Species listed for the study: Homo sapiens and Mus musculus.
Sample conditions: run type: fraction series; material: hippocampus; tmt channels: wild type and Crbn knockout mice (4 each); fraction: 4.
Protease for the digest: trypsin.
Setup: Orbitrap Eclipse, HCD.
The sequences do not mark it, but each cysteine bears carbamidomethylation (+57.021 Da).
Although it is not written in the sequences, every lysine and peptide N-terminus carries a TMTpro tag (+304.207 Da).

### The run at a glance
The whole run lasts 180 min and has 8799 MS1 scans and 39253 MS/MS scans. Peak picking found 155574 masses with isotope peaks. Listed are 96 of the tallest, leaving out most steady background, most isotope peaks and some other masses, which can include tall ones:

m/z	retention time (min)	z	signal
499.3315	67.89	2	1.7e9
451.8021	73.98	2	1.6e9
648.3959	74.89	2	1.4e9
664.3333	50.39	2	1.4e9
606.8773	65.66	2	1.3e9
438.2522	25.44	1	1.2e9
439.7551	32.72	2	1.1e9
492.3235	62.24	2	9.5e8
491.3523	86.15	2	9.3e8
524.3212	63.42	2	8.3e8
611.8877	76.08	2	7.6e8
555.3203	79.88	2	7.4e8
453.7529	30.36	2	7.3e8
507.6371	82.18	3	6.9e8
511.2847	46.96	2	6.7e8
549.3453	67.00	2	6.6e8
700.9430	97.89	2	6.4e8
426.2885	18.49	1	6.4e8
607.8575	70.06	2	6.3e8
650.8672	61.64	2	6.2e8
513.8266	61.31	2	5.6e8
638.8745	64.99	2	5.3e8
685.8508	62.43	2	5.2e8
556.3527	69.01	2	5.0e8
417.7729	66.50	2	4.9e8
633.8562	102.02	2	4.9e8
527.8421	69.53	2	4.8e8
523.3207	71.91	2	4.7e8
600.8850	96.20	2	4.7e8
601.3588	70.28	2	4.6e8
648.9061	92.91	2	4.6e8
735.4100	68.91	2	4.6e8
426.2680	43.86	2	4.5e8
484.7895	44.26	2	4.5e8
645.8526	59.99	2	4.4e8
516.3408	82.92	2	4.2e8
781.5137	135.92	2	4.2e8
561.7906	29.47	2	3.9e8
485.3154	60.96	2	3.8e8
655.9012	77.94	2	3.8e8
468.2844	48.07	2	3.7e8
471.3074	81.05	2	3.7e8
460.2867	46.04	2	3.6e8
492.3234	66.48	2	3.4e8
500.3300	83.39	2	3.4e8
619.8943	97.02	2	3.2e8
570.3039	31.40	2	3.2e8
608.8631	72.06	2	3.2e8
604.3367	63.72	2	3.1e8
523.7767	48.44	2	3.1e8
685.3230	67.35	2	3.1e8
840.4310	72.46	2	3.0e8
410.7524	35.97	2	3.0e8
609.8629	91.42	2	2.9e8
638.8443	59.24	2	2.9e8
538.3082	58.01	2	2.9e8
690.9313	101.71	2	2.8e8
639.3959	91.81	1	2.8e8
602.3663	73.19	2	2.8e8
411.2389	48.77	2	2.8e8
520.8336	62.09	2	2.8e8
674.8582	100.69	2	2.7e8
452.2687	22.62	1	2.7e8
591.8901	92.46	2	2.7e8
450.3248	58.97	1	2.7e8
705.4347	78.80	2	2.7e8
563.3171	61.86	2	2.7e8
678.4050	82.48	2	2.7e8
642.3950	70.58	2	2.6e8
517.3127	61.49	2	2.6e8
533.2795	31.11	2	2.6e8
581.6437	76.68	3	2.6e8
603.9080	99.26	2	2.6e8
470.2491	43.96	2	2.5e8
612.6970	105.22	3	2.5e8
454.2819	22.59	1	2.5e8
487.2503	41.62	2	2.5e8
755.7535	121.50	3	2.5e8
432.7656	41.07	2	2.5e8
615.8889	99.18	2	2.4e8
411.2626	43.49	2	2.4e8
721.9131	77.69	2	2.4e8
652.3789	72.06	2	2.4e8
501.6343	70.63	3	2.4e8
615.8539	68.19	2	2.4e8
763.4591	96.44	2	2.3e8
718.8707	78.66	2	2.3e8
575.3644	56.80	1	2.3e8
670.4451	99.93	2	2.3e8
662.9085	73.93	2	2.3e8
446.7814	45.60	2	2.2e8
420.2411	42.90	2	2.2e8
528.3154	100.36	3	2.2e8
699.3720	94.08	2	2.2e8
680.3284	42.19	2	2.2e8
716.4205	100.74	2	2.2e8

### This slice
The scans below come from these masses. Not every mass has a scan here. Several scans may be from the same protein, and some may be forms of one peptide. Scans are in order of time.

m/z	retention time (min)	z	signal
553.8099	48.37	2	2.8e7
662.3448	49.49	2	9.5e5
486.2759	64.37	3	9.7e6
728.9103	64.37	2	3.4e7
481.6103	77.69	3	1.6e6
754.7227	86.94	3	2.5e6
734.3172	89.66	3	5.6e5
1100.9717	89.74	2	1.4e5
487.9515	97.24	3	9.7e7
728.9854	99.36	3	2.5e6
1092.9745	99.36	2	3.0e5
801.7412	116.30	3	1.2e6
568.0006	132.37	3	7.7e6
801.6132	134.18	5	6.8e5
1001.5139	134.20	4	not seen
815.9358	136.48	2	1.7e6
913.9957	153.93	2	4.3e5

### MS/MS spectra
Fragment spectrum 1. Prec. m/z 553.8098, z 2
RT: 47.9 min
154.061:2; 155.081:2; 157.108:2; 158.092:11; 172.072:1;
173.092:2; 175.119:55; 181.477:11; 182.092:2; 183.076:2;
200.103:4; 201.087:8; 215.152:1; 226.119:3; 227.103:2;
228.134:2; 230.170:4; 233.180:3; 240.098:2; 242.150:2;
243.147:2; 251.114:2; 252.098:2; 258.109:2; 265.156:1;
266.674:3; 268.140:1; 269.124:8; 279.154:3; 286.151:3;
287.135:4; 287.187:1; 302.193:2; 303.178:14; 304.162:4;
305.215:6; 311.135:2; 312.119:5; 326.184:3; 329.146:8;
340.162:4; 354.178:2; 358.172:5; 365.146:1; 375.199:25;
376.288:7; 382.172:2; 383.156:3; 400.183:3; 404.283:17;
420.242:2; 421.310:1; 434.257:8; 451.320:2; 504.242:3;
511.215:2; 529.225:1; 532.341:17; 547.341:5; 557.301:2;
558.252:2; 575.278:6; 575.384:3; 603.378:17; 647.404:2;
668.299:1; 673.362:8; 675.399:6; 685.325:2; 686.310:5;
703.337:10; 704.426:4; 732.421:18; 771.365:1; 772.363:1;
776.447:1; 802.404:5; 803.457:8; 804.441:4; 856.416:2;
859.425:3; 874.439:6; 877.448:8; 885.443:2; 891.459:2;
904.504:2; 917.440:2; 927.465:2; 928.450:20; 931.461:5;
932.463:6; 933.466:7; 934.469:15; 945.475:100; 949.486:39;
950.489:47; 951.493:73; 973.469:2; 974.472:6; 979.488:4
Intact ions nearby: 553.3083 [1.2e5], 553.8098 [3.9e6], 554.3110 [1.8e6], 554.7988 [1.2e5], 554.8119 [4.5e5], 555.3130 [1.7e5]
Explained peaks: 175.119 is y1 +R, 304.162 is y2 +E, 375.199 is y3 +A, 504.242 is y4 +E, 575.278 is y5 +A, 703.337 is y6 +Q, 404.283 is b1 +V, 532.341 is b2 +Q, 603.378 is b3 +A, 732.421 is b4 +E, 803.457 is b5 +A, 157.108 is y1-18, 158.092 is y1-17, 286.151 is y2-18, 287.135 is y2-17, 358.172 is y3-17, 558.252 is y5-17, 685.325 is y6-18, 686.310 is y6-17, 376.288 is a1, 575.384 is a3, 704.426 is a4, 311.135 is internal QAE-18, 329.146 is internal QAE, 400.183 is internal QAEA, 305.215 is intact tag
What it could be: {"VQAEAER": "99%"}

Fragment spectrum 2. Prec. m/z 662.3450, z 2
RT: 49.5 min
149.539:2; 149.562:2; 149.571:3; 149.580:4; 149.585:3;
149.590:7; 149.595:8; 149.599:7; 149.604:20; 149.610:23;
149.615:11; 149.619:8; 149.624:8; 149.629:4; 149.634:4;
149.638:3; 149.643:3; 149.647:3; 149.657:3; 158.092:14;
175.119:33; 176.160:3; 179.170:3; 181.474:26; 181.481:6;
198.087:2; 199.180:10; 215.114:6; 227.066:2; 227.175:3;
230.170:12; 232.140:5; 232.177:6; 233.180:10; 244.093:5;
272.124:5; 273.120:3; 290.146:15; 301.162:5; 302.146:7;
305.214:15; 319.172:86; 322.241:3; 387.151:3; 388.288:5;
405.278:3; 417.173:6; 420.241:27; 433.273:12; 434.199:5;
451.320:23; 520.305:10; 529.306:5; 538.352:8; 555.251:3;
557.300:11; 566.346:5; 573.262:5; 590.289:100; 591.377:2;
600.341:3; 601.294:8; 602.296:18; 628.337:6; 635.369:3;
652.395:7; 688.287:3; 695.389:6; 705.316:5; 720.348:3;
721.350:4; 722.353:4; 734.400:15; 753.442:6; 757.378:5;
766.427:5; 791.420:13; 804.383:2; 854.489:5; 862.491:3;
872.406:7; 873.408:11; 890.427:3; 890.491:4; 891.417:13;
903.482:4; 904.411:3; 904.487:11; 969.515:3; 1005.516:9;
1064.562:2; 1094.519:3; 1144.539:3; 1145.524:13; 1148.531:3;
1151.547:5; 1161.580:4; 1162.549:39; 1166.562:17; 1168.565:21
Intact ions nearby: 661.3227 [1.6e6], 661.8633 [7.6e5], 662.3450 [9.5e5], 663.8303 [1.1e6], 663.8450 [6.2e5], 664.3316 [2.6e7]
Explained peaks: 175.119 is y1 +R, 232.140 is y2 +G, 319.172 is y3 +S, 434.199 is y4 +D, 590.289 is y6 +GV, 705.316 is y7 +D, 804.383 is y8 +V, 891.417 is y9 +S, 433.273 is b1 +Q, 520.305 is b2 +S, 734.400 is b4 +VD, 791.420 is b5 +G, 890.491 is b6 +V, 1005.516 is b7 +D, 158.092 is y1-17, 215.114 is y2-17, 301.162 is y3-18, 302.146 is y3-17, 417.173 is y4-17, 573.262 is y6-17, 688.287 is y7-17, 873.408 is y9-18, 405.278 is a1, 591.377 is a3, 862.491 is a6, 272.124 is internal VDG, 387.151 is internal DGVD, 305.214 is intact tag
What it could be: {"QSVDGVDSGR": "99%"}

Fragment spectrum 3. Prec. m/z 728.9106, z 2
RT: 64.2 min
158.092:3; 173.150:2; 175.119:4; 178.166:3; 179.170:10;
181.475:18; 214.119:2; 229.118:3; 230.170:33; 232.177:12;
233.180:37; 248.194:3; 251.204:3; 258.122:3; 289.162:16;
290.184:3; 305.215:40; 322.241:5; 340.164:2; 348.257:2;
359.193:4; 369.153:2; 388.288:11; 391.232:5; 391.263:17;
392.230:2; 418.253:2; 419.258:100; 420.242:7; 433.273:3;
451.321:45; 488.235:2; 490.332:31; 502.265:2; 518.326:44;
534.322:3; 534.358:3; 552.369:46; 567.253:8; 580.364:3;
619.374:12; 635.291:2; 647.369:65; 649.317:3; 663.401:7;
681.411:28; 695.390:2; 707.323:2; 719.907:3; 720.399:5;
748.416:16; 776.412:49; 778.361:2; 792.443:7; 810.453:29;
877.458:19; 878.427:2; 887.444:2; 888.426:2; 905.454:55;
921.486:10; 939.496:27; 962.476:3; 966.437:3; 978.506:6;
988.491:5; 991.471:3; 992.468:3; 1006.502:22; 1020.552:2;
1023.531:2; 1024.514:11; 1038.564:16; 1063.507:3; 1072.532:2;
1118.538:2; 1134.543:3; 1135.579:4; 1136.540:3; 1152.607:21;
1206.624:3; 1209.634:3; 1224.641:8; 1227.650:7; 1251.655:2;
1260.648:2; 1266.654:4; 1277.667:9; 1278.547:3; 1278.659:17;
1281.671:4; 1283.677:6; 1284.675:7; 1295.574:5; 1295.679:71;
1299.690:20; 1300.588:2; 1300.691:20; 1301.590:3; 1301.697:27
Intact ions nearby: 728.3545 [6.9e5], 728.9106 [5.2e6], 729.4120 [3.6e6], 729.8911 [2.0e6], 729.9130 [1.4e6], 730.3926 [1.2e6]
Explained peaks: 451.321 is y1 +K, 552.369 is y2 +T, 681.411 is y3 +E, 810.453 is y4 +E, 939.496 is y5 +E, 1038.564 is y6 +V, 419.258 is b1 +N, 518.326 is b2 +V, 647.369 is b3 +E, 776.412 is b4 +E, 905.454 is b5 +E, 1006.502 is b6 +T, 534.358 is y2-18, 663.401 is y3-18, 792.443 is y4-18, 921.486 is y5-18, 1020.552 is y6-18, 887.444 is b5-18, 888.426 is b5-17, 988.491 is b6-18, 391.263 is a1, 490.332 is a2, 619.374 is a3, 748.416 is a4, 877.458 is a5, 978.506 is a6, 719.907 is parent-18(2+), 720.399 is parent-17(2+), 229.118 is internal VE, 305.215 is intact tag
What it could be: {"NVEEETK": "99%"}

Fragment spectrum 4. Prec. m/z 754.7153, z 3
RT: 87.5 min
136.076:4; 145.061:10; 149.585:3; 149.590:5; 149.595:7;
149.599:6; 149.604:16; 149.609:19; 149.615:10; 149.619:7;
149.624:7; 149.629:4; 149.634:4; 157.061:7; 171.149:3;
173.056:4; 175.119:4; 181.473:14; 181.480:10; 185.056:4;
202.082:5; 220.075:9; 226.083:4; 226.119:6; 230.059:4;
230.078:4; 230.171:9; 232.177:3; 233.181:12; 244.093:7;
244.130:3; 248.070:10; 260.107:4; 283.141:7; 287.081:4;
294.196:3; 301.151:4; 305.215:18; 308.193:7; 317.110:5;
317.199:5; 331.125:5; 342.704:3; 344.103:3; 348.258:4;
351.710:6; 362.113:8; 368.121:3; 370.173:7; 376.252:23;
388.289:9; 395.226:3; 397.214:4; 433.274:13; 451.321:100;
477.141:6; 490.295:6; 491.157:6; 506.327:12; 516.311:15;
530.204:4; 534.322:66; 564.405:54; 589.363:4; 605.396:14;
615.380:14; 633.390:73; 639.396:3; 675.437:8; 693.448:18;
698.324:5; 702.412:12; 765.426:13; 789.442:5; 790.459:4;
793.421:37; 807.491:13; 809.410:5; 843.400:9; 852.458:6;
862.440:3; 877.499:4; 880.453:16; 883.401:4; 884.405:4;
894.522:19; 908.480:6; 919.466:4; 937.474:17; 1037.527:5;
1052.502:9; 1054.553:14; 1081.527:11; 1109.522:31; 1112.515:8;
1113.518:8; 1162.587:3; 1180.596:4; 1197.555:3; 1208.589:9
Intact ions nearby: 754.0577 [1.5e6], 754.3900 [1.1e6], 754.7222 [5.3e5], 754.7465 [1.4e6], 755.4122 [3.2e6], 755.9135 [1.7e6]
Explained peaks: 451.321 is y1 +K, 564.405 is y2 +L, 693.448 is y3 +E, 807.491 is y4 +N, 894.522 is y5 +S, 1054.553 is y6 +C, 376.252 is b1 +A, 433.274 is b2 +G, 534.322 is b3 +T, 633.390 is b4 +V, 793.421 is b5 +C, 880.453 is b6 +S, 937.474 is b7 +G, 1052.502 is b8 +N(deam), 1109.522 is b9 +G, 1208.589 is b10 +V, 675.437 is y3-18, 790.459 is y4-17, 877.499 is y5-17, 1037.527 is y6-17, 516.311 is b3-18, 615.380 is b4-18, 862.440 is b6-18, 919.466 is b7-18, 348.258 is a1, 506.327 is a3, 605.396 is a4, 765.426 is a5, 852.458 is a6, 1081.527 is a9, 1180.596 is a10, 145.061 is internal SG, 173.056 is internal GN(deam), 202.082 is internal SN, 220.075 is internal CS-28, 226.083 is internal NE-18, 230.059 is internal CS-18, 230.078 is internal GN(deam)G, 244.093 is internal NE, 248.070 is internal CS, 260.107 is internal VC, 317.110 is internal SGN(deam)G, 331.125 is internal SNE, 344.103 is internal CSN-18, 362.113 is internal CSN, 491.157 is internal CSNE, 305.215 is intact tag
What it could be: {"AGTVCSGN(deam)GVCSNELK": "99%"}

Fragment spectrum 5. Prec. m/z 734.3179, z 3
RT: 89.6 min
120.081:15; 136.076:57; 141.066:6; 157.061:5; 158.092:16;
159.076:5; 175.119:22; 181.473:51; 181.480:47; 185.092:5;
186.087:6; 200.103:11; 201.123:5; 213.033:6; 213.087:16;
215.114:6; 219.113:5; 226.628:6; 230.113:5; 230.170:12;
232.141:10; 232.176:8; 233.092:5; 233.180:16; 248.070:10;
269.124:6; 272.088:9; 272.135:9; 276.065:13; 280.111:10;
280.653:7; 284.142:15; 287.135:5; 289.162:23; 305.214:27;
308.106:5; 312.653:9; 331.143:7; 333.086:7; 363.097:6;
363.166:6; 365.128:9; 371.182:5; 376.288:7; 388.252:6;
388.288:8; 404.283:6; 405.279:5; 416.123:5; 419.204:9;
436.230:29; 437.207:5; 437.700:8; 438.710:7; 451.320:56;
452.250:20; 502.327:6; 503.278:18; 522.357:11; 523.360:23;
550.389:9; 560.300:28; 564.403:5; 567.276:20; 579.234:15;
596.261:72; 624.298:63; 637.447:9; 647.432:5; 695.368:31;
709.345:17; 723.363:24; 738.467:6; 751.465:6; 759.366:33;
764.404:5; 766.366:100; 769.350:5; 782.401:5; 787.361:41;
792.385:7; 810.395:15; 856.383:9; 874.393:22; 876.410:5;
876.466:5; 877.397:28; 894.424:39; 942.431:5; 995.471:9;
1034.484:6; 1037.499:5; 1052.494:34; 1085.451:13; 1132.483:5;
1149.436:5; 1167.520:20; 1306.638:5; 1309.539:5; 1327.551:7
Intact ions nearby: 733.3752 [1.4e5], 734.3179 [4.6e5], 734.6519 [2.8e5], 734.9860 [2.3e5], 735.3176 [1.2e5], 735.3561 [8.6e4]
Explained peaks: 175.119 is y1 +R, 232.141 is y2 +G, 289.162 is y3 +G, 436.230 is y4 +F, 596.261 is y5 +C, 709.345 is y6 +I, 766.366 is y7 +G, 894.424 is y8 +Q, 995.471 is y9 +T, 1052.494 is y10 +G, 1167.520 is y11 +D, 1327.551 is y12 +C, 452.250 is b1 +M(ox), 567.276 is b2 +D, 624.298 is b3 +G, 787.361 is b4 +Y, 874.393 is b5 +S, 158.092 is y1-17, 215.114 is y2-17, 272.135 is y3-17, 419.204 is y4-17, 579.234 is y5-17, 877.397 is y8-17, 1034.484 is y10-18, 1309.539 is y12-18, 503.278 is b2-64, 560.300 is b3-64, 723.363 is b4-64, 769.350 is b4-18, 810.395 is b5-64, 856.383 is b5-18, 1085.451 is b7-64, 759.366 is a4, 141.066 is internal GT-18, 159.076 is internal GT, 186.087 is internal QG, 230.113 is internal TQ, 248.070 is internal SC, 269.124 is internal GTQ-18, 276.065 is internal CD, 280.111 is internal CF-28, 287.135 is internal GTQ, 308.106 is internal CF, 331.143 is internal GIC, 333.086 is internal CDG, 363.097 is internal SCD, 365.128 is internal CFG, 120.081 is Imm-F, 136.076 is Imm-Y, 305.214 is intact tag
What it could be: {"M(ox)DGYSCDGTQGICFGGR": "99%"}

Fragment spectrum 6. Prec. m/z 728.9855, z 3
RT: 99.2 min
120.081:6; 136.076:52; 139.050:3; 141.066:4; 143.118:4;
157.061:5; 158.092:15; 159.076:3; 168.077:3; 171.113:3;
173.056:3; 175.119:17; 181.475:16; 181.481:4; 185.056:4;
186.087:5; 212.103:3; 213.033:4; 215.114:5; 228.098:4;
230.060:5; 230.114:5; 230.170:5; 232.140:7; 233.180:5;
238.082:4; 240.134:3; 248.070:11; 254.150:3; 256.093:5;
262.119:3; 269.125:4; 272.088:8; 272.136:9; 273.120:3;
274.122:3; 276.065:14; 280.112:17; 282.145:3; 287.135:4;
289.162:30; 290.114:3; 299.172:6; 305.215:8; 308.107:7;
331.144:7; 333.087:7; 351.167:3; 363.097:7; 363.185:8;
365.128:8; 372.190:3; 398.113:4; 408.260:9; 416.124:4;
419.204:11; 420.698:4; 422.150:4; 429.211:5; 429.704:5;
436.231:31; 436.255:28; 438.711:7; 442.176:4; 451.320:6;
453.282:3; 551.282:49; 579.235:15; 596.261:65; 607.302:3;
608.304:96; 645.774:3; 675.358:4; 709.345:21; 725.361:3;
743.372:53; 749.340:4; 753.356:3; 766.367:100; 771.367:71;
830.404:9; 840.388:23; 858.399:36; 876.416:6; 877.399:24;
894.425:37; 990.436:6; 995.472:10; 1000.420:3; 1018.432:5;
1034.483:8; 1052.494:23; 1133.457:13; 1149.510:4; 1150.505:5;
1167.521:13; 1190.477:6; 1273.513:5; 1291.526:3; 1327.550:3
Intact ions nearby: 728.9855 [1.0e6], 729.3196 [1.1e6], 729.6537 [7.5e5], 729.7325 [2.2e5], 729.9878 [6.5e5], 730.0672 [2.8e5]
Relative to scan 5, this peptide measures about 16.00 Da lighter. Recurring here: that scan's y5, y6, y7, y8, y9, y10, y11 and y12. Moved by the same mass: that scan's b1 to 436.255, b2 to 551.282, b3 to 608.304, b4 to 771.367, b5 to 858.399.
Explained peaks: 175.119 is y1 +R, 232.140 is y2 +G, 289.162 is y3 +G, 436.231 is y4 +F, 596.261 is y5 +C, 709.345 is y6 +I, 766.367 is y7 +G, 894.425 is y8 +Q, 995.472 is y9 +T, 1052.494 is y10 +G, 1167.521 is y11 +D, 1327.550 is y12 +C, 436.255 is b1 +M, 551.282 is b2 +D, 608.304 is b3 +G, 771.367 is b4 +Y, 858.399 is b5 +S, 1018.432 is b6 +C, 1133.457 is b7 +D, 1190.477 is b8 +G, 1291.526 is b9 +T, 158.092 is y1-17, 215.114 is y2-17, 272.136 is y3-17, 419.204 is y4-17, 579.235 is y5-17, 749.340 is y7-17, 877.399 is y8-17, 1034.483 is y10-18, 1149.510 is y11-18, 1150.505 is y11-17, 753.356 is b4-18, 840.388 is b5-18, 1000.420 is b6-18, 1273.513 is b9-18, 408.260 is a1, 743.372 is a4, 830.404 is a5, 990.436 is a6, 141.066 is internal GT-18, 143.118 is internal GI-28, 159.076 is internal GT, 171.113 is internal GI, 173.056 is internal DG, 186.087 is internal QG, 212.103 is internal TQ-18, 230.060 is internal SC-18, 230.114 is internal TQ, 248.070 is internal SC, 262.119 is internal FGG, 269.125 is internal GTQ-18, 274.122 is internal IC, 276.065 is internal CD, 280.112 is internal CF-28, 287.135 is internal GTQ, 299.172 is internal QGI, 308.107 is internal CF, 331.144 is internal GIC, 333.087 is internal CDG, 363.097 is internal SCD, 365.128 is internal CFG, 422.150 is internal CFGG, 120.081 is Imm-F, 136.076 is Imm-Y, 305.215 is intact tag
What it could be: {"MDGYSCDGTQGICFGGR": "99%"}

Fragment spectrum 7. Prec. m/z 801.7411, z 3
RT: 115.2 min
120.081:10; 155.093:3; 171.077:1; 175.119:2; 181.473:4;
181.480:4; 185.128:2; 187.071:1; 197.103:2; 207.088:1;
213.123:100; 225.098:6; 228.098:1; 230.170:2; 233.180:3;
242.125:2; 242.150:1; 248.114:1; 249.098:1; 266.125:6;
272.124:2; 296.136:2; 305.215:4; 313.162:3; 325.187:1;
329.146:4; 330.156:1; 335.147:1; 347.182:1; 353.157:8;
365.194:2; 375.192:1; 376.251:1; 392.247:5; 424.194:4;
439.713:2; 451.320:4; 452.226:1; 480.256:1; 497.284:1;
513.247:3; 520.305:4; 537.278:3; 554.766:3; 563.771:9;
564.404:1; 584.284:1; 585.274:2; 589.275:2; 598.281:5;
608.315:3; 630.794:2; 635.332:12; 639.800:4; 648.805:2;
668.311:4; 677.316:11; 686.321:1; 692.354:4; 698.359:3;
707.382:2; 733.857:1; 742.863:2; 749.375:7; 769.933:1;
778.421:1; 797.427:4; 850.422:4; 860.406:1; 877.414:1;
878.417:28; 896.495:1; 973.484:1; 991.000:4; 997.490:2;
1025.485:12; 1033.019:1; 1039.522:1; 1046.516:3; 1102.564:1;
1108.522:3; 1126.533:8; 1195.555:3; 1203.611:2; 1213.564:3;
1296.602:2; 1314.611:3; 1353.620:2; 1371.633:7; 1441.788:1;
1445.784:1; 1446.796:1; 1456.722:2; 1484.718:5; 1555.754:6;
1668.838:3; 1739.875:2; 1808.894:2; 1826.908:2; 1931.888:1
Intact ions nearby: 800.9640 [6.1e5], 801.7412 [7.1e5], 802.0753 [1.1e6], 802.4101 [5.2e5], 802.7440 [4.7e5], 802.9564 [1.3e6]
Explained peaks: 213.123 is y2 +PP, 392.247 is b1 +S, 520.305 is b2 +Q, 635.332 is b3 +D, 692.354 is b4 +G, 749.375 is b5 +G, 878.417 is b6 +E, 1025.485 is b7 +F, 1126.533 is b8 +T, 1213.564 is b9 +S, 1314.611 is b10 +T, 1371.633 is b11 +G, 1484.718 is b12 +L, 1555.754 is b13 +A, 1668.838 is b14 +L, 1739.875 is b15 +A, 1826.908 is b16 +S, 1046.516 is b18(2+) +HQ, 997.490 is y20-18(2+), 860.406 is b6-18, 1108.522 is b8-18, 1195.555 is b9-18, 1296.602 is b10-18, 1353.620 is b11-18, 1808.894 is b16-18, 973.484 is b17-18(2+), 850.422 is a6, 1456.722 is a12, 185.128 is internal LA, 187.071 is internal GE, 197.103 is internal SH-28, 207.088 is internal SH-18, 225.098 is internal SH, 242.150 is internal GLA, 266.125 is internal HQ, 296.136 is internal ASH, 325.187 is internal QVP, 335.147 is internal SHQ-18, 353.157 is internal SHQ, 365.194 is internal HQV, 424.194 is internal ASHQ, 452.226 is internal SHQV, 120.081 is Imm-F, 305.215 is intact tag
What it could be: {"SQDGGEFTSTGLALASHQVPP": "99%"}

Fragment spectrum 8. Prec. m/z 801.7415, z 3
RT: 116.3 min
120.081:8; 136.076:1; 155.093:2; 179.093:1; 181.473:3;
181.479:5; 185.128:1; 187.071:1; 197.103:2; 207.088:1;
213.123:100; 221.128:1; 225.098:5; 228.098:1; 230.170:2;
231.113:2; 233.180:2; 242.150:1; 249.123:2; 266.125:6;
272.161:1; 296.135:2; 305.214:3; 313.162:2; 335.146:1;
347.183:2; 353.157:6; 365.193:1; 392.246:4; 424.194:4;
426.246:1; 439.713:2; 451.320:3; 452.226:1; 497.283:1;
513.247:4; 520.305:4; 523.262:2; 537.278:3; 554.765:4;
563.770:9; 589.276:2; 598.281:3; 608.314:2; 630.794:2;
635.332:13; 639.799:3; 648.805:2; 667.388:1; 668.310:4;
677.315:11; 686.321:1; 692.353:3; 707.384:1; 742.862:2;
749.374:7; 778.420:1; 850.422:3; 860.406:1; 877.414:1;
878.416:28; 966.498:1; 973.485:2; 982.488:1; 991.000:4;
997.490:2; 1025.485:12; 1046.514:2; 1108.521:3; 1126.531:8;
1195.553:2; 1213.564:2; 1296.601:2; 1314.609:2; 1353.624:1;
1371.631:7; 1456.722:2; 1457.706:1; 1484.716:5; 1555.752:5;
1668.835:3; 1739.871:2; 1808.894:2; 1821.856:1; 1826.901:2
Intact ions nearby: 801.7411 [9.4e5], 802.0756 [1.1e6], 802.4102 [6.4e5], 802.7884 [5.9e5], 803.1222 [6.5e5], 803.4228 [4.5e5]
Same precursor as scan 7. The peaks in common include scan 7's b11, b12, b13, b14, b15, b16, b18(2+) and y2.
Explained peaks: 213.123 is y2 +PP, 392.246 is b1 +S, 520.305 is b2 +Q, 635.332 is b3 +D, 692.353 is b4 +G, 749.374 is b5 +G, 878.416 is b6 +E, 1025.485 is b7 +F, 1126.531 is b8 +T, 1213.564 is b9 +S, 1314.609 is b10 +T, 1371.631 is b11 +G, 1484.716 is b12 +L, 1555.752 is b13 +A, 1668.835 is b14 +L, 1739.871 is b15 +A, 1826.901 is b16 +S, 982.488 is b17(2+) +H, 1046.514 is b18(2+) +Q, 997.490 is y20-18(2+), 860.406 is b6-18, 1108.521 is b8-18, 1195.553 is b9-18, 1296.601 is b10-18, 1353.624 is b11-18, 1808.894 is b16-18, 973.485 is b17-18(2+), 850.422 is a6, 1456.722 is a12, 185.128 is internal LA, 187.071 is internal GE, 197.103 is internal SH-28, 207.088 is internal SH-18, 221.128 is internal FT-28, 225.098 is internal SH, 231.113 is internal FT-18, 242.150 is internal GLA, 249.123 is internal FT, 266.125 is internal HQ, 272.161 is internal TGL, 296.135 is internal ASH, 335.146 is internal SHQ-18, 353.157 is internal SHQ, 365.193 is internal HQV, 424.194 is internal ASHQ, 452.226 is internal SHQV, 120.081 is Imm-F, 305.214 is intact tag
What it could be: {"SQDGGEFTSTGLALASHQVPP": "99%"}

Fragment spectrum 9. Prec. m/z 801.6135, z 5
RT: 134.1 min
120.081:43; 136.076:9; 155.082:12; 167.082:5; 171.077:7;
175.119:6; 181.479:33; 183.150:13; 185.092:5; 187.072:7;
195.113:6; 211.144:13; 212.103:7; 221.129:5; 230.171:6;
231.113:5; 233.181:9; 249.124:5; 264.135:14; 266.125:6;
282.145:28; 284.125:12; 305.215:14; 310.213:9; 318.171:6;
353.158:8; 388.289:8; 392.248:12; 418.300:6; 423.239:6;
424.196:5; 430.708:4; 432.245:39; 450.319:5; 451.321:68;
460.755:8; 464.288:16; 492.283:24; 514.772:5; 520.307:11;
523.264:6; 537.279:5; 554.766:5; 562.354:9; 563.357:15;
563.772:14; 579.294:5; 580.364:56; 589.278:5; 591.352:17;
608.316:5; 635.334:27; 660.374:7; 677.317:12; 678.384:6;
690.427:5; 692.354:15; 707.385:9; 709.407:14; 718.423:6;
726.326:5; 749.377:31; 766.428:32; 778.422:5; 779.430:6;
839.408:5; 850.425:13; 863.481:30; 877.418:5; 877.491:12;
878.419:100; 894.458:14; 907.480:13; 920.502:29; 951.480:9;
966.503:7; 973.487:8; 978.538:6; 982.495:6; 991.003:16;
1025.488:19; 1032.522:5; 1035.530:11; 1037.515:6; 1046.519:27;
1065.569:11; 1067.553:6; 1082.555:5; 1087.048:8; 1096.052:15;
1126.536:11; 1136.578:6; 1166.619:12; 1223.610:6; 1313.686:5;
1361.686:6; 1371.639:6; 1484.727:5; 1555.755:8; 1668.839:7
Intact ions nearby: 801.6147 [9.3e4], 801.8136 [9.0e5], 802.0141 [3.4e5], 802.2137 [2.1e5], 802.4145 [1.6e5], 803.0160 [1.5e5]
Against scan 8, the neutral mass is about 1600.83 Da heavier. Recurring here: scan 8's b7, b8, b11, b12, b13, b14, b17(2+) and b18(2+).
Explained peaks: 451.321 is y1 +K, 580.364 is y2 +E, 709.407 is y3 +E, 766.428 is y4 +G, 863.481 is y5 +P, 432.245 is y5(2+), 920.502 is y6 +G, 460.755 is y6(2+), 1035.530 is y7 +N(deam), 1136.578 is y8 +T, 1223.610 is y9 +S, 907.480 is y15(2+), 392.248 is b1 +S, 520.307 is b2 +Q, 635.334 is b3 +D, 692.354 is b4 +G, 749.377 is b5 +G, 878.419 is b6 +E, 1025.488 is b7 +F, 1126.536 is b8 +T, 1371.639 is b11 +STG, 1484.727 is b12 +L, 1555.755 is b13 +A, 1668.839 is b14 +L, 982.495 is b17(2+) +ASH, 1046.519 is b18(2+) +Q, 1096.052 is b19(2+) +V, 562.354 is y2-18, 423.239 is y5-18(2+), 973.487 is b17-18(2+), 1037.515 is b18-18(2+), 1087.048 is b19-18(2+), 850.425 is a6, 155.082 is internal GP, 167.082 is internal PS-18, 183.150 is internal PL-28, 185.092 is internal PS, 187.072 is internal GE, 195.113 is internal PP, 211.144 is internal PL, 212.103 is internal GPG, 221.129 is internal FT-28, 231.113 is internal FT-18, 249.124 is internal FT, 264.135 is internal PPS-18, 266.125 is internal HQ, 282.145 is internal PPS, 284.125 is internal PGE, 310.213 is internal PLV, 353.158 is internal SHQ, 424.196 is internal ASHQ, 492.283 is internal PPSPL, 591.352 is internal PPSPLV, 120.081 is Imm-F, 305.215 is intact tag
What it could be: {"SQDGGEFTSTGLALASHQVPPSPLVSTN(deam)GPGEEK": "90%"}

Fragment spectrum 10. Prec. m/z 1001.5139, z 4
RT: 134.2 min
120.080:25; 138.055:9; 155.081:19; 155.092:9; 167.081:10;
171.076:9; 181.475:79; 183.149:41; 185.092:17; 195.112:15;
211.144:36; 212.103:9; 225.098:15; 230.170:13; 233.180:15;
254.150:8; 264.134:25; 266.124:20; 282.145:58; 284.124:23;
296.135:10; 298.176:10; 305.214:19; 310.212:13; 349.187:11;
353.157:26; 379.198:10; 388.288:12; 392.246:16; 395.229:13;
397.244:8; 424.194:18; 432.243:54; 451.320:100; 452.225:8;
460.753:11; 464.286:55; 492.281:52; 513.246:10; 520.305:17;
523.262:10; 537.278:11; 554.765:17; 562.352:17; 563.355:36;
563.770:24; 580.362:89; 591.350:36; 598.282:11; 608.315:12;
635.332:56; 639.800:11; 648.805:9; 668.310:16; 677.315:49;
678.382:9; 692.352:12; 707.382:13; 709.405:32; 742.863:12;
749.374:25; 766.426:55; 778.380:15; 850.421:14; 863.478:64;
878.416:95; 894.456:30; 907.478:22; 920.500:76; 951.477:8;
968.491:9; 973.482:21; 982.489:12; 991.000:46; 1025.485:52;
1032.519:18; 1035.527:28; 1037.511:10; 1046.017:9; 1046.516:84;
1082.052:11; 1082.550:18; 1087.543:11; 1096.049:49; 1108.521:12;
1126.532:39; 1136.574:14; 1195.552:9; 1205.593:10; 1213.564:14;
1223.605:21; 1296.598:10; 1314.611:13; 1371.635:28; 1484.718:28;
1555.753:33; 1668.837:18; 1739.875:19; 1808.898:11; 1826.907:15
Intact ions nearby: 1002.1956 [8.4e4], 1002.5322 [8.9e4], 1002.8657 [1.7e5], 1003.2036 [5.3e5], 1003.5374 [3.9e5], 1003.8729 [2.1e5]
Relative to scan 9, the neutral mass is about 1.00 Da lighter. Recurring here: that scan's y1, y2, y3, y4, y5, y5(2+), y6 and y6(2+).
Explained peaks: 451.320 is y1 +K, 580.362 is y2 +E, 709.405 is y3 +E, 766.426 is y4 +G, 863.478 is y5 +P, 432.243 is y5(2+), 920.500 is y6 +G, 460.753 is y6(2+), 392.246 is b1 +S, 520.305 is b2 +Q, 635.332 is b3 +D, 692.352 is b4 +G, 749.374 is b5 +G, 878.416 is b6 +E, 1025.485 is b7 +F, 1126.532 is b8 +T, 1213.564 is b9 +S, 1314.611 is b10 +T, 1371.635 is b11 +G, 1484.718 is b12 +L, 1555.753 is b13 +A, 1668.837 is b14 +L, 1739.875 is b15 +A, 1826.907 is b16 +S, 982.489 is b17(2+) +H, 1046.516 is b18(2+) +Q, 1096.049 is b19(2+) +V, 562.352 is y2-18, 1205.593 is y9-17, 1108.521 is b8-18, 1195.552 is b9-18, 1296.598 is b10-18, 1808.898 is b16-18, 973.482 is b17-18(2+), 1037.511 is b18-18(2+), 1087.543 is b19-17(2+), 850.421 is a6, 155.081 is internal GP, 167.081 is internal PS-18, 183.149 is internal PL-28, 185.092 is internal PS, 195.112 is internal PP, 211.144 is internal PL, 212.103 is internal GPG, 225.098 is internal SH, 264.134 is internal PPS-18, 266.124 is internal HQ, 282.145 is internal PPS, 284.124 is internal PGE, 296.135 is internal ASH, 298.176 is internal SPL, 310.212 is internal PLV, 353.157 is internal SHQ, 379.198 is internal PPSP, 395.229 is internal PSPL, 397.244 is internal SPLV, 424.194 is internal ASHQ, 452.225 is internal SHQV, 492.281 is internal PPSPL, 591.350 is internal PPSPLV, 120.080 is Imm-F, 305.214 is intact tag
What it could be: {"SQDGGEFTSTGLALASHQVPPSPLVSTNGPGEEK": "99%"}

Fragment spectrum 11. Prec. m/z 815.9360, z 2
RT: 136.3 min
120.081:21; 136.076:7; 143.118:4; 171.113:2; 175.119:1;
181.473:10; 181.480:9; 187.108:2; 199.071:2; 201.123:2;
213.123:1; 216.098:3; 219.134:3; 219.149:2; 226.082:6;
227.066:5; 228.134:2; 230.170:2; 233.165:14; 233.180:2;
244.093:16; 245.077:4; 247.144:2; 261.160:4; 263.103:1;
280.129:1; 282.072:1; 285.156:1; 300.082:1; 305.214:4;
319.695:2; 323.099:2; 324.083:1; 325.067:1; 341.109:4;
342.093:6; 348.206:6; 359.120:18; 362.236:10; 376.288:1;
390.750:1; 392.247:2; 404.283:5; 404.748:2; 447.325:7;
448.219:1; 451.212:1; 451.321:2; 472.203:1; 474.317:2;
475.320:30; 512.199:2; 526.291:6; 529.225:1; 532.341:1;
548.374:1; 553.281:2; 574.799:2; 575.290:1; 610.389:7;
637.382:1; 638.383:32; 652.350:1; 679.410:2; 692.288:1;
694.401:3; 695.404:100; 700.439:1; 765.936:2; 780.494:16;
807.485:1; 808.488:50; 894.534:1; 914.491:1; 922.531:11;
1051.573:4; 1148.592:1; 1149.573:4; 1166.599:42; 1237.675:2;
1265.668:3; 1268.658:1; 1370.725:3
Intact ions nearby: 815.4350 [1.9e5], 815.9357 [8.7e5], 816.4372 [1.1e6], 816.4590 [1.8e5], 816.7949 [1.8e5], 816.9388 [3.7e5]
Explained peaks: 219.134 is y2 +LS, 362.236 is b1 +G, 475.320 is b2 +L, 638.383 is b3 +Y, 695.404 is b4 +G, 808.488 is b5 +I, 922.531 is b6 +N, 1051.573 is b7 +E, 1166.599 is b8 +D, 1265.668 is b9 +V, 201.123 is y2-18, 1148.592 is b8-18, 1149.573 is b8-17, 447.325 is a2, 610.389 is a3, 780.494 is a5, 894.534 is a6, 1237.675 is a9, 143.118 is internal GI-28, 171.113 is internal GI, 216.098 is internal NE-28, 219.149 is internal VF-28, 226.082 is internal NE-18, 227.066 is internal ED-18, 228.134 is internal IN, 233.165 is internal FL-28, 244.093 is internal NE, 245.077 is internal ED, 247.144 is internal VF, 261.160 is internal FL, 285.156 is internal GIN, 341.109 is internal NED-18, 359.120 is internal NED, 448.219 is internal YGIN, 472.203 is internal INED, 120.081 is Imm-F, 136.076 is Imm-Y, 305.214 is intact tag
What it could be: {"GLYGINEDVFLS": "99%"}

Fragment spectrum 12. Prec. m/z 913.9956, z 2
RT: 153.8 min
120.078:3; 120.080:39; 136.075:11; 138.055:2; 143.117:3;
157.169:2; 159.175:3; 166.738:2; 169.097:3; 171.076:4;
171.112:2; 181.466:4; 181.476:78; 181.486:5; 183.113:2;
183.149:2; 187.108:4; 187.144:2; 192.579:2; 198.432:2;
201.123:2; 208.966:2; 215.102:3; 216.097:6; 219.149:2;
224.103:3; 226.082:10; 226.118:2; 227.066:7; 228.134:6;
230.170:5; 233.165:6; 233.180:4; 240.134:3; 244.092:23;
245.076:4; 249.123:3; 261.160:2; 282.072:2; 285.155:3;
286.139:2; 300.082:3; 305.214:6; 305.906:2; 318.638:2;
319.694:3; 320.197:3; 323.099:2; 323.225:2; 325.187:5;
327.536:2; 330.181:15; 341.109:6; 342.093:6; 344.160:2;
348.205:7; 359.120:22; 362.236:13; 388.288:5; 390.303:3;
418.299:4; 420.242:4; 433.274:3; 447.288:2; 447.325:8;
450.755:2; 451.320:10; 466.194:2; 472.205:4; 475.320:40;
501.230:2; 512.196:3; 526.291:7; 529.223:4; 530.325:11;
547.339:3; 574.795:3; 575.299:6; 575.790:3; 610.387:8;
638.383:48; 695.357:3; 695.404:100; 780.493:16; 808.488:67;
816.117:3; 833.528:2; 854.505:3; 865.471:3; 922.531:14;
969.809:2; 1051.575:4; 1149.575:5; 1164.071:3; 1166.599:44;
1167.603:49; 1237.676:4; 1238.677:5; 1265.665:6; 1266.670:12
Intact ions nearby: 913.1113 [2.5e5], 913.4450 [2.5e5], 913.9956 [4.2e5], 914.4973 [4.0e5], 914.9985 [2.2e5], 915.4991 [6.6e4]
Against scan 11, this peptide measures about 196.12 Da heavier. Recurring here: that scan's b2, b3, b4, b5, b6, b7, b8 and b9.
Explained peaks: 362.236 is b1 +G, 475.320 is b2 +L, 638.383 is b3 +Y, 695.404 is b4 +G, 808.488 is b5 +I, 922.531 is b6 +N, 1051.575 is b7 +E, 1166.599 is b8 +D, 1265.665 is b9 +V, 1149.575 is b8-17, 447.325 is a2, 610.387 is a3, 780.493 is a5, 1237.676 is a9, 143.117 is internal GI-28, 169.097 is internal SV-18, 171.112 is internal GI, 183.113 is internal LS-18, 187.108 is internal SV, 201.123 is internal LS, 215.102 is internal DV, 216.097 is internal NE-28, 226.082 is internal NE-18, 227.066 is internal ED-18, 228.134 is internal IN, 233.165 is internal FL-28, 244.092 is internal NE, 245.076 is internal ED, 261.160 is internal FL, 285.155 is internal GIN, 341.109 is internal NED-18, 359.120 is internal NED, 472.205 is internal INED, 120.080 is Imm-F, 136.075 is Imm-Y, 305.214 is intact tag, 1167.603 is b8 13C, 1238.677 is a9 13C
What it could be: {"GLYGINEDVFLSVP": "99%"}

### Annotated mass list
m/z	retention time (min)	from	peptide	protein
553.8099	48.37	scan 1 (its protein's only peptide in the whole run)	VQAEAER	Becn1 (rests on one peptide)
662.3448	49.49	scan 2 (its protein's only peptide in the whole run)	QSVDGVDSGR	Eloa (rests on one peptide)
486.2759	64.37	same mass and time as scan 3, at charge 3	NVEEETK	Adam22 (or a close relative)
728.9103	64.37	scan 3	NVEEETK	Adam22 (or a close relative)
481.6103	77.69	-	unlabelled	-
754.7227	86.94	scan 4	AGTVCSGN(deam)GVCSNELK	Adam22
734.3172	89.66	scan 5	M(ox)DGYSCDGTQGICFGGR	Adam22
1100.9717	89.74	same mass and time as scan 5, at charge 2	M(ox)DGYSCDGTQGICFGGR	Adam22
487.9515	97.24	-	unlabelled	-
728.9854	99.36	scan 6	MDGYSCDGTQGICFGGR	Adam22
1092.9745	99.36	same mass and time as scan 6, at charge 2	MDGYSCDGTQGICFGGR	Adam22
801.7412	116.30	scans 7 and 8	SQDGGEFTSTGLALASHQVPP	Homer3
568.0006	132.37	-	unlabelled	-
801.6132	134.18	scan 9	SQDGGEFTSTGLALASHQVPPSPLVSTN(deam)GPGEEK	Homer3
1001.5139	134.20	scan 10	SQDGGEFTSTGLALASHQVPPSPLVSTNGPGEEK	Homer3
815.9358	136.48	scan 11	GLYGINEDVFLS	Ldha
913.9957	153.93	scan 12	GLYGINEDVFLSVP	Ldha

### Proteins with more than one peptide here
- Scans 3, 4, 5 and 6: 3 peptides of Disintegrin and metalloproteinase domain-containing protein 22 (Adam22, Q9R1V6). These scans cover residues 231-237, 528-544 and 682-697 of its 904 residues. 1 of the peptides could also come from a close relative.
- Scans 7, 8, 9 and 10: 2 peptides of Homer protein homolog 3 (Homer3, Q99JP6). These scans cover residues 120-153 of its 356 residues.
- Scans 11 and 12: 2 peptides of L-lactate dehydrogenase A chain (Ldha, P06151). These scans cover residues 279-292 of its 332 residues.